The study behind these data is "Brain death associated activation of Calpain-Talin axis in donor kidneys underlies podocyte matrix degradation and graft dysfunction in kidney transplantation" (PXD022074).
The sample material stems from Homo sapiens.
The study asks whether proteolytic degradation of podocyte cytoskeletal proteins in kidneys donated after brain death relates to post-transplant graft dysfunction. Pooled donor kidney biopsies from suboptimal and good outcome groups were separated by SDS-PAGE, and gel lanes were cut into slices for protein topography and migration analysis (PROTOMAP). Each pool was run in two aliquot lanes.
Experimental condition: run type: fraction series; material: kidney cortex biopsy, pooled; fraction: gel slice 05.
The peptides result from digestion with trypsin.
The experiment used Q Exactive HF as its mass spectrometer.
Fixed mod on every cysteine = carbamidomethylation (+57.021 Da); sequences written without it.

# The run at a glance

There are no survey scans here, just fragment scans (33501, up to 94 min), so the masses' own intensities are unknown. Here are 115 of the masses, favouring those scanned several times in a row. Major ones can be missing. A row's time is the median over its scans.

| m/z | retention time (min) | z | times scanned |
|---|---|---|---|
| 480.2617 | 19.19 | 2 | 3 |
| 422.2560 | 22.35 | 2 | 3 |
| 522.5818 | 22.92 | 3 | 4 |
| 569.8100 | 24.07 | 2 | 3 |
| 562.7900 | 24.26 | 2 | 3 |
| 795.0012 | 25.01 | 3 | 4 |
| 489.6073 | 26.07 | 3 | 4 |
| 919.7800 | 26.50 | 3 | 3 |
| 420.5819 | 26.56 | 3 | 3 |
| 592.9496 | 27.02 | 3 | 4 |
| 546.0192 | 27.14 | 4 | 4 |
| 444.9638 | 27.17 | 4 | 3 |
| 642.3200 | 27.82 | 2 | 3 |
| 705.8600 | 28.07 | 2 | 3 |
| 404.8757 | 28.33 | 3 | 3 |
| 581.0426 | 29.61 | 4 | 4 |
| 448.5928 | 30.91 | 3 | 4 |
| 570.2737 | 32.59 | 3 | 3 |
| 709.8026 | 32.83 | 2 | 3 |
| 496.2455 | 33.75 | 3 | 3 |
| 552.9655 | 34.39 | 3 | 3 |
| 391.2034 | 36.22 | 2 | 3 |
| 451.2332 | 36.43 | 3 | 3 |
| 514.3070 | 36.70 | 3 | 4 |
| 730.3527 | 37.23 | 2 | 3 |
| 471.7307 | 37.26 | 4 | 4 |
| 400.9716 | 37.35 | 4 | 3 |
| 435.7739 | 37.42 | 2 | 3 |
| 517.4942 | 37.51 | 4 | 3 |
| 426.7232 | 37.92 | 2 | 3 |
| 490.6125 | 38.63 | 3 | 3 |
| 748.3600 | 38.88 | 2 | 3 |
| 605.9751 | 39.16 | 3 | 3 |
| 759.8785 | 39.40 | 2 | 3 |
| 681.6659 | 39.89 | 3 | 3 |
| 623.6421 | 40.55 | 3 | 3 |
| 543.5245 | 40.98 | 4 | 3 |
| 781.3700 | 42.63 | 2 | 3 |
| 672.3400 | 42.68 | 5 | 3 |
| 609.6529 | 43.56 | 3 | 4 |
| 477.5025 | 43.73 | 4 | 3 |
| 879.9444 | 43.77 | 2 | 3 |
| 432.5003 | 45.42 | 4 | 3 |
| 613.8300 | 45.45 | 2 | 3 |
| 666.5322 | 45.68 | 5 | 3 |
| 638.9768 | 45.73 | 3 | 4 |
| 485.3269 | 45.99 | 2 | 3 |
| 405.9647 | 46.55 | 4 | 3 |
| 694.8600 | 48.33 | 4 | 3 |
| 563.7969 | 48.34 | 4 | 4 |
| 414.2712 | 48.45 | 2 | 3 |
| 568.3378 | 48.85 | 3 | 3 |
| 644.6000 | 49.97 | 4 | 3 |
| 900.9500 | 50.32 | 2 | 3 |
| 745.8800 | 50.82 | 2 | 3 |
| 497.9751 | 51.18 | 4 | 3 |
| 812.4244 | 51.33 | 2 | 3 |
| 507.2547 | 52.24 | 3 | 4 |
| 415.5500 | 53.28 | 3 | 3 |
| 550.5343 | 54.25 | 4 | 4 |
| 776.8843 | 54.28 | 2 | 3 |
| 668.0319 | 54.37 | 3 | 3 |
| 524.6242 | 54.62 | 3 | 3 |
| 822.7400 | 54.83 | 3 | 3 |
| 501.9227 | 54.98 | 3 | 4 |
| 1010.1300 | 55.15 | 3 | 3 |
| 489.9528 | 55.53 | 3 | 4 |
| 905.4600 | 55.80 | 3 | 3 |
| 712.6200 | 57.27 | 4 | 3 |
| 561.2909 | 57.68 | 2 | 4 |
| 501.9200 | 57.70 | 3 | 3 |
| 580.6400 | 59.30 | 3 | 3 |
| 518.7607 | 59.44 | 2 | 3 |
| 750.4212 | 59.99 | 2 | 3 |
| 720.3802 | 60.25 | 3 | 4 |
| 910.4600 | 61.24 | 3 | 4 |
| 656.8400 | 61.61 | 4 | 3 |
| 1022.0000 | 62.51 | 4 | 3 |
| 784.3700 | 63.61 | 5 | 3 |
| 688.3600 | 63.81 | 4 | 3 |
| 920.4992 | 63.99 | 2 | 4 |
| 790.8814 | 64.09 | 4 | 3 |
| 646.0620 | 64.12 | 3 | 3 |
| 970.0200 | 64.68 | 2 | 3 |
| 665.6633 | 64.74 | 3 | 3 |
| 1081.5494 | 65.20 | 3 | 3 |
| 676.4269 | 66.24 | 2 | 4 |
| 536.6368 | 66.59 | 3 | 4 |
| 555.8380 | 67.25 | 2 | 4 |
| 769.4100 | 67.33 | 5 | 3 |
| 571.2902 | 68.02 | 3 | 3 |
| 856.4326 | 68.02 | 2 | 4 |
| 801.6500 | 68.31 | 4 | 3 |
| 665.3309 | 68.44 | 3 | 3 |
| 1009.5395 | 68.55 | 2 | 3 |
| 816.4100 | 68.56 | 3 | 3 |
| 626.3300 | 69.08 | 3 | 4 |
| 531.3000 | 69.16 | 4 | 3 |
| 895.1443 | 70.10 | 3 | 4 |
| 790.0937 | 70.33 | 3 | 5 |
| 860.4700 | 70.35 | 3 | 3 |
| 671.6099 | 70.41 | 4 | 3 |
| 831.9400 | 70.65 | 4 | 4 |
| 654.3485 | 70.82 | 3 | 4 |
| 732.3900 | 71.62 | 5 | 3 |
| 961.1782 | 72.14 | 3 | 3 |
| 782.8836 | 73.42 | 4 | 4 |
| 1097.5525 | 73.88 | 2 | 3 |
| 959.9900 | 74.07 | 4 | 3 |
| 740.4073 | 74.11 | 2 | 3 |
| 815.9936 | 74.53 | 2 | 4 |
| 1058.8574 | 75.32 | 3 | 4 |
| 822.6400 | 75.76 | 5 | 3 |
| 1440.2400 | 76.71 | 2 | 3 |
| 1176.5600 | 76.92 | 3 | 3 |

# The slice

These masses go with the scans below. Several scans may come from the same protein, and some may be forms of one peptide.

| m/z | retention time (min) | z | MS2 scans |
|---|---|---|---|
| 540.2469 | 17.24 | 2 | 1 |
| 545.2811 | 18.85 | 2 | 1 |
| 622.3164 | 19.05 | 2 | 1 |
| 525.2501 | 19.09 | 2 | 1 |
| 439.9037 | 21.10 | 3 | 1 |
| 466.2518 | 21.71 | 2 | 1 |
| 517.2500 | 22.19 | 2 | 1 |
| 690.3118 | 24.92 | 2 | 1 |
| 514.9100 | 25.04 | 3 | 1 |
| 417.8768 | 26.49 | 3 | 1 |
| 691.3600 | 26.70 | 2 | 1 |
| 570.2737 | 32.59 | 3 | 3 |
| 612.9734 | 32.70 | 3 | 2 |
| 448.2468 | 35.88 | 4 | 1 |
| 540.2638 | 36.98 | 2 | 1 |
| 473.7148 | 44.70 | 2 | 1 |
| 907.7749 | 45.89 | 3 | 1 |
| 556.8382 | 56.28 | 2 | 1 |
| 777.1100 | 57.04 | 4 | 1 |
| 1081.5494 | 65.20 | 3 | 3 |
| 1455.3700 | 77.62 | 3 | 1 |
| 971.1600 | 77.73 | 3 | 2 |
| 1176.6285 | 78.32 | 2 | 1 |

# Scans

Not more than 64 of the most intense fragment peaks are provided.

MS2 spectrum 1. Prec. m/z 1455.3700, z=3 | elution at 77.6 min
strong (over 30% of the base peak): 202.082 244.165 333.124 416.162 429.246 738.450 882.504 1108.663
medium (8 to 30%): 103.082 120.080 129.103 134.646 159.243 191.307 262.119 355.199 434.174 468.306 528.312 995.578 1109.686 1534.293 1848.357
Putative IDs:
1) NSMTFSGPVEDMFGYTVQQYENEEGKWVLIGSPLVGQPK with an M+2 precursor: toss-up, 60%
2) NSMTFSGPVEDMFGYTVQQYEN[+0.9840]EEGKWVLIGSPLVGQPK with an M+1 precursor: long shot, 20%
The 1 Da shift has two readings: isotope or deamidation.
From: Integrin alpha-1 (ITGA1, P56199), if the peptide is right
Annotated peaks under the best match: 882.50 -> y9; 429.25 -> y4; 202.08 -> b2; 244.17 -> y2; 1108.66 -> y11; 333.12 -> b3; 416.16 -> b4-H2O; 738.45 -> y7; 995.58 -> y10; 434.17 -> b4; 528.31 -> y5; 129.10 -> y1-H2O; 120.08 -> imm(F); 355.20 -> y3-NH3

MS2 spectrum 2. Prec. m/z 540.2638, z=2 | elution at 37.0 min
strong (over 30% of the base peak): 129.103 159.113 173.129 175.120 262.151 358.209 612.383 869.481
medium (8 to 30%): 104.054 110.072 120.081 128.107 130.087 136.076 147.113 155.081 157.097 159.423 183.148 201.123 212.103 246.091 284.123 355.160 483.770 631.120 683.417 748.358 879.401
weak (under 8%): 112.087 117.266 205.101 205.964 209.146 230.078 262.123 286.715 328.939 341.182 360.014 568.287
Putative IDs:
1) VTMNFEPNK: near certain, 98%
From: Integrin alpha-1 (ITGA1, P56199)
Annotated peaks: 358.21 -> y3; 129.10 -> y1-H2O; 173.13 -> a2; 879.40 -> y7; 201.12 -> b2; 104.05 -> imm(M); 120.08 -> imm(F); 147.11 -> y1; 130.09 -> y1-NH3; 748.36 -> y6; 341.18 -> y3-NH3

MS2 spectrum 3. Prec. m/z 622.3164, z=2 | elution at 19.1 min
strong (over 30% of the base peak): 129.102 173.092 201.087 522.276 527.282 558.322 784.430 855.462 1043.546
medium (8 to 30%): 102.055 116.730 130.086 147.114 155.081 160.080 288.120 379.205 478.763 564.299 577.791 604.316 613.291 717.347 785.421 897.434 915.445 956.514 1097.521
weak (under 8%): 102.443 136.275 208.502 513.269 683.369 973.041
Putative IDs:
1) AESTATRPGPEK: near certain, 99%
From: Multidrug and toxin extrusion protein 2 (SLC47A2, Q86VL8)
Annotated peaks: 173.09 -> a2; 1043.55 -> y10; 201.09 -> b2; 522.28 -> y10^2; 855.46 -> y8; 129.10 -> y1-H2O; 527.28 -> y5; 784.43 -> y7; 147.11 -> y1; 130.09 -> y1-NH3; 717.35 -> b7; 155.08 -> internal-PG; 956.51 -> y9; 478.76 -> y9^2; 288.12 -> b3; 102.06 -> imm(E); 1097.52 -> b11; 577.79 -> y11-H2O^2; 513.27 -> y10-H2O^2

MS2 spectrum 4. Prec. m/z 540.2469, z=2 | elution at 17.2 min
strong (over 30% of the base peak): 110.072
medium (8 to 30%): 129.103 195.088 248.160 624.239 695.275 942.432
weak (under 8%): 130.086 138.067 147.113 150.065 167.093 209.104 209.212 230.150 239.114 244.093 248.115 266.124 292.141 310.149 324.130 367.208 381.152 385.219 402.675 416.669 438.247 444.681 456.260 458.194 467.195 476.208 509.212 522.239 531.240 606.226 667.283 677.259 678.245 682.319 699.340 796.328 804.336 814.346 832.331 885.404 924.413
Putative IDs:
1) HGADQDAHTK: near certain, 99%
From: Ankyrin-2 (ANK2, Q01484)
Annotated peaks: 110.07 -> imm(H); 195.09 -> b2; 695.28 -> b7; 624.24 -> b6; 248.16 -> y2; 129.10 -> y1-H2O; 942.43 -> y9; 416.67 -> b8^2; 531.24 -> prec-H2O^2; 381.15 -> b4; 367.21 -> y3-H2O; 667.28 -> a7; 209.10 -> internal-AH; 924.41 -> y9-H2O; 456.26 -> y4; 248.12 -> b3-H2O; 385.22 -> y3; 167.09 -> a2; 467.20 -> b9^2; 239.11 -> internal-HT; 147.11 -> y1; 885.40 -> y8; 677.26 -> b7-H2O; 266.12 -> b3; 804.34 -> a8; 438.25 -> y4-H2O; 678.25 -> b7-NH3; 509.21 -> b5; 458.19 -> b9-H2O^2; 310.15 -> internal-AHT; 230.15 -> y2-H2O; 130.09 -> y1-NH3; 606.23 -> b6-H2O; 699.34 -> y6; 832.33 -> b8; 244.09 -> internal-DQ; 682.32 -> y6-NH3; 292.14 -> internal-AHT-H2O; 324.13 -> internal-DAH

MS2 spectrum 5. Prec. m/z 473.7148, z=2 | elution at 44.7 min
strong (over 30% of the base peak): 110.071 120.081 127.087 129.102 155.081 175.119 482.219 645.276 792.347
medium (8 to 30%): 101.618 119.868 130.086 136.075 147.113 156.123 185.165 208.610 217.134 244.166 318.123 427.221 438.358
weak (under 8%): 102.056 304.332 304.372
Putative IDs:
1) GPFYFCR: near certain, 98%
From: Ral GTPase-activating protein subunit alpha-2 (RALGAPA2, Q2PPJ7)
Annotated peaks: 127.09 -> a2; 792.35 -> y5; 645.28 -> y4; 120.08 -> imm(F); 175.12 -> y1; 155.08 -> b2; 482.22 -> y3; 136.08 -> imm(Y); 318.12 -> y2-NH3

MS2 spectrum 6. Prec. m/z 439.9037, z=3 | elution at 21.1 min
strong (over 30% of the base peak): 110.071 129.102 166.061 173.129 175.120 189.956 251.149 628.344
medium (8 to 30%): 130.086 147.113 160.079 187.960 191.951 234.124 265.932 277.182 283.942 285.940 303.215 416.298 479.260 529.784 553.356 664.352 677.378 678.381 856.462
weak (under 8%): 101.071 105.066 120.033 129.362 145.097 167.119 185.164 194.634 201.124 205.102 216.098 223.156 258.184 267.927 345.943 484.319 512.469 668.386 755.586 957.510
Putative IDs:
1) KMTTSTDHLKR: near certain, 99%
From: Integrin alpha-1 (ITGA1, P56199)
Annotated peaks: 175.12 -> y1; 110.07 -> imm(H); 416.30 -> y3; 553.36 -> y4; 856.46 -> y7; 479.26 -> y8^2; 529.78 -> y9^2; 277.18 -> y4^2; 303.22 -> y2; 668.39 -> y5; 957.51 -> y8

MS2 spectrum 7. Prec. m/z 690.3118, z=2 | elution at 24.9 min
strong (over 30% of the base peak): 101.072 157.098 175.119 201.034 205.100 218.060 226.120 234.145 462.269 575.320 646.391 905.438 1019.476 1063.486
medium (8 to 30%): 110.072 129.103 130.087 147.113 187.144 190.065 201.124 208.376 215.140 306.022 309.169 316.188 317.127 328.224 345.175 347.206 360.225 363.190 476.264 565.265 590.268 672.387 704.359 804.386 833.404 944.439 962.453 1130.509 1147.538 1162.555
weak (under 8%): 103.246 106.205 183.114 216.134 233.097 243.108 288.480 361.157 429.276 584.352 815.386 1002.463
Putative IDs:
1) GCVTEEENTNVK: near certain, 99%
From: Ral GTPase-activating protein subunit alpha-2 (RALGAPA2, Q2PPJ7)
Annotated peaks: 218.06 -> b2; 1063.49 -> y9; 575.32 -> y5; 962.45 -> y8; 833.40 -> y7; 129.10 -> y1-H2O; 147.11 -> y1; 130.09 -> y1-NH3; 1162.56 -> y10; 190.07 -> a2; 317.13 -> b3; 360.23 -> y3; 704.36 -> y6; 944.44 -> y8-H2O; 361.16 -> internal-CVT; 815.39 -> y7-H2O

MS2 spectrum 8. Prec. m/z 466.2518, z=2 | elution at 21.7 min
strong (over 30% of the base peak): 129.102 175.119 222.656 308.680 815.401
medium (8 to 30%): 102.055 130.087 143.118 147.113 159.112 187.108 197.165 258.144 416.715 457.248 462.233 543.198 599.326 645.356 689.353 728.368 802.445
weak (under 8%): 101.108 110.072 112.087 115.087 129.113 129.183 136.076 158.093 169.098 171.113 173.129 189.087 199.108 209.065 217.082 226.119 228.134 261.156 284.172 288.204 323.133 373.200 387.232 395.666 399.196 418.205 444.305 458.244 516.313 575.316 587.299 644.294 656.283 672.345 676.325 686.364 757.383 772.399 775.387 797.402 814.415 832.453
Putative IDs:
1) VSEGDRLR: very likely, 85%
2) RAELEASR: long shot, 10%
Different peptides fit this precursor.
Annotated peaks under the best match: 175.12 -> y1; 815.40 -> y7-NH3; 308.68 -> y5^2; 416.72 -> y7^2; 457.25 -> prec-H2O^2; 599.33 -> y5-NH3; 159.11 -> a2; 728.37 -> y6-NH3; 102.06 -> imm(E); 187.11 -> b2; 158.09 -> y1-NH3; 644.29 -> b6; 288.20 -> y2; 129.11 -> imm(R); 814.42 -> y7-H2O; 444.31 -> y3; 112.09 -> imm(R-NH3); 373.20 -> y6^2; 757.38 -> b7; 169.10 -> b2-H2O

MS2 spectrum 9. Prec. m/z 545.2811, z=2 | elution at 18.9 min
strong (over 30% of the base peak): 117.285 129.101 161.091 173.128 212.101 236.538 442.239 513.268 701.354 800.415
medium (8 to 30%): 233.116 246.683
Putative IDs:
1) TSTVSTAHASK: very likely, 90%
From: Ral GTPase-activating protein subunit beta (RALGAPB, Q86X10)
Annotated peaks: 701.35 -> y7; 442.24 -> y4; 129.10 -> y1-H2O; 161.09 -> a2; 513.27 -> y5; 800.42 -> y8

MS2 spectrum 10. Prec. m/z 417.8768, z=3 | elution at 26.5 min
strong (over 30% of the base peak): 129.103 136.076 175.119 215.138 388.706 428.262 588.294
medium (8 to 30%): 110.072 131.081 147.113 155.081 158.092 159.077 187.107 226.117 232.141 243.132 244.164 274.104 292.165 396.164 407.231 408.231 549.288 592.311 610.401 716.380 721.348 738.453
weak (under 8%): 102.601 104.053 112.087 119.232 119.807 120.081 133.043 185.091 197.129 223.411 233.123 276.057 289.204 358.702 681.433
Putative IDs:
1) TGDVYKCPVGR: near certain, 99%
From: Integrin alpha-1 (ITGA1, P56199)
Annotated peaks: 136.08 -> imm(Y); 175.12 -> y1; 588.29 -> y5; 428.26 -> y4; 292.17 -> internal-YK; 131.08 -> a2; 158.09 -> y1-NH3; 159.08 -> b2; 232.14 -> y2; 274.10 -> b3; 112.09 -> imm(R-NH3); 197.13 -> internal-PV; 133.04 -> imm(C(cam))

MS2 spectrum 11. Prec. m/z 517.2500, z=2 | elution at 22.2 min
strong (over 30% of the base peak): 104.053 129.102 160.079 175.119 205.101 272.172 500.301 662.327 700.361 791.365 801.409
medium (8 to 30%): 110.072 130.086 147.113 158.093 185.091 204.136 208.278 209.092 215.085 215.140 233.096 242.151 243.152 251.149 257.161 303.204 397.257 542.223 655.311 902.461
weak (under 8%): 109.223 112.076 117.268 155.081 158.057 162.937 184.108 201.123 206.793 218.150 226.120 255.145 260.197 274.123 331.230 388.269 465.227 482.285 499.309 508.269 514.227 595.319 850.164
Putative IDs:
1) MTTSTDHLK: very likely, 90%
From: Integrin alpha-1 (ITGA1, P56199)
Annotated peaks: 129.10 -> y1-H2O; 801.41 -> y7; 104.05 -> imm(M); 700.36 -> y6; 205.10 -> a2; 397.26 -> y3; 902.46 -> y8; 147.11 -> y1; 110.07 -> imm(H); 233.10 -> b2; 130.09 -> y1-NH3; 215.09 -> b2-H2O; 260.20 -> y2; 595.32 -> y5-H2O

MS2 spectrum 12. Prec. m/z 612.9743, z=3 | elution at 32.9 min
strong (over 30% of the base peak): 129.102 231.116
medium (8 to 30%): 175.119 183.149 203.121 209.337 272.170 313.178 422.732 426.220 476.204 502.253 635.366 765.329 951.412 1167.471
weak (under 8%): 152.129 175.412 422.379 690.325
Putative IDs:
1) KVMVIVTDGESHDNHR: very likely, 90%
From: Integrin alpha-1 (ITGA1, P56199)
Annotated peaks: 175.12 -> y1; 951.41 -> y8; 426.22 -> y3; 1167.47 -> y10; 765.33 -> y6; 476.20 -> y8^2; 690.33 -> y12^2

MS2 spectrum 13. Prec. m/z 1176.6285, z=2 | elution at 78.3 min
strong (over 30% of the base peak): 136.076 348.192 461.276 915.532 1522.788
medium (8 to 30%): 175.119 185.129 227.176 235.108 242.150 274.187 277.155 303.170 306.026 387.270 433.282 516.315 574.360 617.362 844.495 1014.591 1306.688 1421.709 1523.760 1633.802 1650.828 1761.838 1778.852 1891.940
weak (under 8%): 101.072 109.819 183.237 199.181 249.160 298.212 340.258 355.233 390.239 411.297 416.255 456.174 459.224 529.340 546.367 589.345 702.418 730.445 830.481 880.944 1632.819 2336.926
Putative IDs:
1) LAYLLQQTDEYVANLTELVR: near certain, 99%
From: SWI/SNF-related matrix-associated actin-dependent regulator of chromatin subfamily A member 4 (SMARCA4, P51532)
Annotated peaks: 348.19 -> b3; 136.08 -> imm(Y); 915.53 -> y8; 461.28 -> b4; 1522.79 -> y13; 433.28 -> a4; 1014.59 -> y9; 1650.83 -> y14; 1421.71 -> y12; 844.50 -> y7; 617.36 -> y5; 175.12 -> y1; 185.13 -> b2; 1306.69 -> y11; 1633.80 -> y14-NH3; 277.16 -> internal-YL; 1761.84 -> y15-NH3; 235.11 -> internal-AY; 227.18 -> internal-LL; 516.32 -> y4; 242.15 -> internal-LQ; 574.36 -> b5; 274.19 -> y2; 387.27 -> y3; 249.16 -> internal-YL-CO; 355.23 -> internal-LLQ; 546.37 -> a5; 880.94 -> y15-H2O^2; 390.24 -> internal-YLL; 101.07 -> imm(Q); 702.42 -> b6; 199.18 -> internal-LL-CO; 730.45 -> y6; 1632.82 -> y14-H2O; 830.48 -> b7

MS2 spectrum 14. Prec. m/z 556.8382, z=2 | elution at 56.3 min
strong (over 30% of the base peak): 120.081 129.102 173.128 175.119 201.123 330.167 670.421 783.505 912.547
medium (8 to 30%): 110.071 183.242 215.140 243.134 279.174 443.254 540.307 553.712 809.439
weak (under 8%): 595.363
Putative IDs:
1) SLELIPLTAR: near certain, 99%
From: Ral GTPase-activating protein subunit alpha-2 (RALGAPA2, Q2PPJ7)
Annotated peaks: 173.13 -> a2; 201.12 -> b2; 330.17 -> b3; 912.55 -> y8; 175.12 -> y1; 783.51 -> y7; 670.42 -> y6; 443.25 -> b4; 243.13 -> internal-LE; 540.31 -> y5-NH3; 215.14 -> internal-LT; 279.17 -> y5^2

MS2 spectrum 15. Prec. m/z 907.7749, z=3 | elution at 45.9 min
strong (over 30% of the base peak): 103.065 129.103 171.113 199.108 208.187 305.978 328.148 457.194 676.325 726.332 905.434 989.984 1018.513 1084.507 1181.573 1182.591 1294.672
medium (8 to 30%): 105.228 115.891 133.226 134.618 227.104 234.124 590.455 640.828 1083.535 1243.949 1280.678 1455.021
Putative IDs:
1) TPEEVSTPAEEEKLYLQTPTSSER: very likely, 90%
From: Ankyrin-2 (ANK2, Q01484)
Annotated peaks: 905.43 -> y8; 1181.57 -> y10; 1018.51 -> y9; 199.11 -> b2; 676.33 -> y6; 171.11 -> a2; 457.19 -> b4; 726.33 -> b7-H2O; 1294.67 -> y11; 328.15 -> b3; 1083.54 -> y19^2; 227.10 -> internal-PE

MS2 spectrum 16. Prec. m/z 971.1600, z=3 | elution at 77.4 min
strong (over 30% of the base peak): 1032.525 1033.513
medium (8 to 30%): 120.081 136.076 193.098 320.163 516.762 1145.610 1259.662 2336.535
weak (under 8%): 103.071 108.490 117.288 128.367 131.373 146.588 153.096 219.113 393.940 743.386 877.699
Putative IDs:
1) GYVNFVNEVFHQAFLLPSCEIAVTR with an M+1 precursor: toss-up, 45%
2) GYVNFVN[+0.9840]EVFHQAFLLPSCEIAVTR: long shot, 5%
3) GYVN[+0.9840]FVNEVFHQAFLLPSCEIAVTR: long shot, 5%
The 1 Da shift has two readings: isotope or deamidation.
From: Ral GTPase-activating protein subunit alpha-2 (RALGAPA2, Q2PPJ7), if the peptide is right
Annotated peaks under the best match: 1032.53 -> y9; 193.10 -> a2; 516.76 -> y9^2; 136.08 -> imm(Y); 1145.61 -> y10; 320.16 -> b3; 120.08 -> imm(F); 219.11 -> internal-AF

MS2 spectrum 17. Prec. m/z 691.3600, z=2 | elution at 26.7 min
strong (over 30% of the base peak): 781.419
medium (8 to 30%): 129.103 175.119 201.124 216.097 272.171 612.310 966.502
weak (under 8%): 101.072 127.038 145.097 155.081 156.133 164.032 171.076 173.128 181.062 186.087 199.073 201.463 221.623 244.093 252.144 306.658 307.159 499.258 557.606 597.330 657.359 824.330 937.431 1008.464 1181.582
Putative IDs:
1) VTSQGQPSPVEPR: near certain, 99%
From: Ral GTPase-activating protein subunit alpha-2 (RALGAPA2, Q2PPJ7)
Annotated peaks: 781.42 -> y7; 272.17 -> y2; 966.50 -> y9; 201.12 -> b2; 175.12 -> y1; 216.10 -> internal-SQ; 173.13 -> a2; 1181.58 -> y11; 597.33 -> y5; 101.07 -> imm(Q); 186.09 -> internal-QG

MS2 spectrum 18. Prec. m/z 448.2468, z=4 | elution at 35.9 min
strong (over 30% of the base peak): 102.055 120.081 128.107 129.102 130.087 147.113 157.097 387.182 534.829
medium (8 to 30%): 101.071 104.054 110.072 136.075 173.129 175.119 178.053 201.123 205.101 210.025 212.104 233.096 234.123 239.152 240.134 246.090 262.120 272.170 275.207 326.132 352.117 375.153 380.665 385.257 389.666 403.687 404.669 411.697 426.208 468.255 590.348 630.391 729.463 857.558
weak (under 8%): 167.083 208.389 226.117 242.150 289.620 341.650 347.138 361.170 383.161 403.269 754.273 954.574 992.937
Putative IDs:
1) VTMNFEPNKVNIQKK: near certain, 99%
From: Integrin alpha-1 (ITGA1, P56199)
Annotated peaks: 129.10 -> y1-H2O; 120.08 -> imm(F); 534.83 -> y9^2; 102.06 -> imm(E); 130.09 -> y1-NH3; 147.11 -> y1; 104.05 -> imm(M); 173.13 -> a2; 729.46 -> y6; 101.07 -> imm(Q); 385.26 -> y3-H2O; 275.21 -> y2; 590.35 -> y10-H2O^2; 630.39 -> y5; 857.56 -> y7; 201.12 -> b2; 403.27 -> y3; 347.14 -> internal-TMN; 954.57 -> y8-NH3

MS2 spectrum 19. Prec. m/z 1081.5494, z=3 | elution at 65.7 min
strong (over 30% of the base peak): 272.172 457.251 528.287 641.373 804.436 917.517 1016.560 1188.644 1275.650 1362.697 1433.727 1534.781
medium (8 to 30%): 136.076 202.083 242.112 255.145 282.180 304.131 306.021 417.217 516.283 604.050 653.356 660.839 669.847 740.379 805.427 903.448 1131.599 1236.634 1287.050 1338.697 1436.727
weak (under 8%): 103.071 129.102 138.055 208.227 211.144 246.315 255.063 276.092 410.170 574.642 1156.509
Putative IDs:
1) KNEPLASYLGYTVNSATASSGDVLYIAGQPR: near certain, 99%
From: Integrin alpha-1 (ITGA1, P56199)
Annotated peaks: 804.44 -> y7; 528.29 -> y5; 917.52 -> y8; 1016.56 -> b9; 1362.70 -> y13; 272.17 -> y2; 1188.64 -> y11; 641.37 -> y6; 457.25 -> y4; 1275.65 -> y12; 1433.73 -> y14; 1534.78 -> y15; 1131.60 -> y10; 136.08 -> imm(Y); 1236.63 -> b11; 653.36 -> b6; 1436.73 -> b13; 903.45 -> b8; 202.08 -> internal-NS; 255.15 -> y2-NH3; 282.18 -> internal-PLA; 740.38 -> b7; 660.84 -> b12-NH3^2; 211.14 -> internal-PL

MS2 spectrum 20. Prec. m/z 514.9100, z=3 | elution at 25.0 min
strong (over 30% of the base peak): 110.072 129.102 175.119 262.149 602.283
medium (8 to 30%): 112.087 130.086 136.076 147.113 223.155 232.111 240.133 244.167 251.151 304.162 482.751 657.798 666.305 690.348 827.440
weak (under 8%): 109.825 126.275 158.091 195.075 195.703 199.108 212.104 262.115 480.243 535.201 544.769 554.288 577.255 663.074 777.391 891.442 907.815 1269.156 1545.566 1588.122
Putative IDs:
1) NPQDEQERIEER: near certain, 99%
From: a variant or close relative of Ankyrin-2 (ANK2, Q01484)
Annotated peaks: 175.12 -> y1; 602.28 -> y9^2; 657.80 -> y10-NH3^2; 304.16 -> y2; 112.09 -> imm(R-NH3); 544.77 -> y8^2; 195.08 -> b2-NH3; 212.10 -> b2; 158.09 -> y1-NH3

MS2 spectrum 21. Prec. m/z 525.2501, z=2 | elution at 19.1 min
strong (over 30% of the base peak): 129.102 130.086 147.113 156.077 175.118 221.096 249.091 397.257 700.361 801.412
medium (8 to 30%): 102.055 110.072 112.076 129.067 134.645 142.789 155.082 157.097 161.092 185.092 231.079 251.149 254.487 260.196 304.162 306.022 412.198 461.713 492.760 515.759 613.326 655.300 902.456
Relative to scan 11, this peptide measures about 16.00 Da heavier. Recurring here: that scan's y1, y2, y3, y6, y7 and y8. Moved by the same mass: that scan's b2 to 249.09.
Putative IDs:
1) M[+15.9949]TTSTDHLK: near certain, 99%
From: Integrin alpha-1 (ITGA1, P56199)
Annotated peaks: 129.10 -> y1-H2O; 801.41 -> y7; 249.09 -> b2; 147.11 -> y1; 700.36 -> y6; 397.26 -> y3; 221.10 -> a2; 130.09 -> y1-NH3; 110.07 -> imm(H); 613.33 -> y5; 251.15 -> internal-HL; 902.46 -> y8; 260.20 -> y2; 231.08 -> b2-H2O; 185.09 -> b2-CH4SO

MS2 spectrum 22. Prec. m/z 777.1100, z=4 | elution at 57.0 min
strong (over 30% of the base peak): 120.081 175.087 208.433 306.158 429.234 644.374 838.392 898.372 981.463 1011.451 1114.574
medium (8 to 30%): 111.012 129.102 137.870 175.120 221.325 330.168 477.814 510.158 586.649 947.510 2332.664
Putative IDs: not identified

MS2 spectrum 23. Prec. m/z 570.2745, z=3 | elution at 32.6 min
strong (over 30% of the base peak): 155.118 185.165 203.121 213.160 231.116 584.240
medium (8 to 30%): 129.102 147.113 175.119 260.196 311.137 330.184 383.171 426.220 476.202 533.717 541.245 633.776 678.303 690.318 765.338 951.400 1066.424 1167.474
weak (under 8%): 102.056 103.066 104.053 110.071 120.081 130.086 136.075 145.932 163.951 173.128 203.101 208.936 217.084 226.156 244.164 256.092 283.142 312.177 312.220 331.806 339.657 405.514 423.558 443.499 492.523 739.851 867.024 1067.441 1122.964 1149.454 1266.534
Relative to scan 12, the neutral mass is about 128.10 Da lighter. Recurring here: scan 12's y1, y3, y6, y8, y8^2, y10 and y12^2.
Putative IDs:
1) VMVIVTDGESHDNHR: near certain, 99%
From: Integrin alpha-1 (ITGA1, P56199)
Annotated peaks: 203.12 -> a2; 231.12 -> b2; 185.17 -> internal-VI-CO; 584.24 -> y10^2; 213.16 -> internal-VI; 426.22 -> y3; 690.32 -> y12^2; 175.12 -> y1; 1167.47 -> y10; 951.40 -> y8; 476.20 -> y8^2; 633.78 -> y11^2; 765.34 -> y6; 330.18 -> b3; 533.72 -> y9^2; 541.25 -> y4; 678.30 -> y5; 1066.42 -> y9; 383.17 -> y6^2; 1266.53 -> y11; 312.18 -> y2; 110.07 -> imm(H); 339.66 -> y5^2; 739.85 -> y13^2; 104.05 -> imm(M); 102.06 -> imm(E); 1149.45 -> y10-H2O

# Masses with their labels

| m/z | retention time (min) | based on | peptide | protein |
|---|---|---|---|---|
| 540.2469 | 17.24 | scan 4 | HGADQDAHTK | ANK2 |
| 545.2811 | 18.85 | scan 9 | TSTVSTAHASK | RALGAPB |
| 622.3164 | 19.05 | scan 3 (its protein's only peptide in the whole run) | AESTATRPGPEK | SLC47A2 (rests on one peptide) |
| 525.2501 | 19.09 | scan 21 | M[+15.9949]TTSTDHLK | ITGA1 |
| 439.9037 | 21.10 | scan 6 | KMTTSTDHLKR | ITGA1 |
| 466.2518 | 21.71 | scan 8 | VSEGDRLR | - |
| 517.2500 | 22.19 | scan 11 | MTTSTDHLK | ITGA1 |
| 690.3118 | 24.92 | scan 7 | GCVTEEENTNVK | RALGAPA2 |
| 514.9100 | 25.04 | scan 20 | NPQDEQERIEER | a variant or close relative of ANK2 |
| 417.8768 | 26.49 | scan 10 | TGDVYKCPVGR | ITGA1 |
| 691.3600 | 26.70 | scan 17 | VTSQGQPSPVEPR | RALGAPA2 |
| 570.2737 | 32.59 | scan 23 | VMVIVTDGESHDNHR | ITGA1 |
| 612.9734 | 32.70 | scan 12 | KVMVIVTDGESHDNHR | ITGA1 |
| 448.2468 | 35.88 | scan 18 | VTMNFEPNKVNIQKK | ITGA1 |
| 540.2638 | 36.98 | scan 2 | VTMNFEPNK | ITGA1 |
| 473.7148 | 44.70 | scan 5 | GPFYFCR | RALGAPA2 |
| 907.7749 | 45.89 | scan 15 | TPEEVSTPAEEEKLYLQTPTSSER | ANK2 |
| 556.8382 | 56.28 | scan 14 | SLELIPLTAR | RALGAPA2 |
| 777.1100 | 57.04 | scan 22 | unknown | - |
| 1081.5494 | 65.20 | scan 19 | KNEPLASYLGYTVNSATASSGDVLYIAGQPR | ITGA1 |
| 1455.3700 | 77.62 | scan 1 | NSMTFSGPVEDMFGYTVQQYENEEGKWVLIGSPLVGQPK with an M+2 precursor (uncertain) | ITGA1, if the peptide is right |
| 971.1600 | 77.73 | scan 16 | GYVNFVNEVFHQAFLLPSCEIAVTR with an M+1 precursor (only a guess) | RALGAPA2, if the peptide is right |
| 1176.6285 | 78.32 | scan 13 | LAYLLQQTDEYVANLTELVR | SMARCA4 |

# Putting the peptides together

- Scans 2, 6, 10, 11, 12, 18, 19, 21 and 23: 8 peptides of Integrin alpha-1 (ITGA1, P56199). These scans cover residues 76-86, 274-289, 428-458, 672-686 and 1046-1056 of its 1179 residues. Scan 1 may belong here too.
- Scans 4, 15 and 20: 3 peptides of Ankyrin-2 (ANK2, Q01484) or of its close relatives.
- Scans 5, 7, 14 and 17: 4 peptides of Ral GTPase-activating protein subunit alpha-2 (RALGAPA2, Q2PPJ7). These scans cover residues 494-505, 1367-1376 and 1586-1605 of its 1873 residues. Scan 16 may belong here too.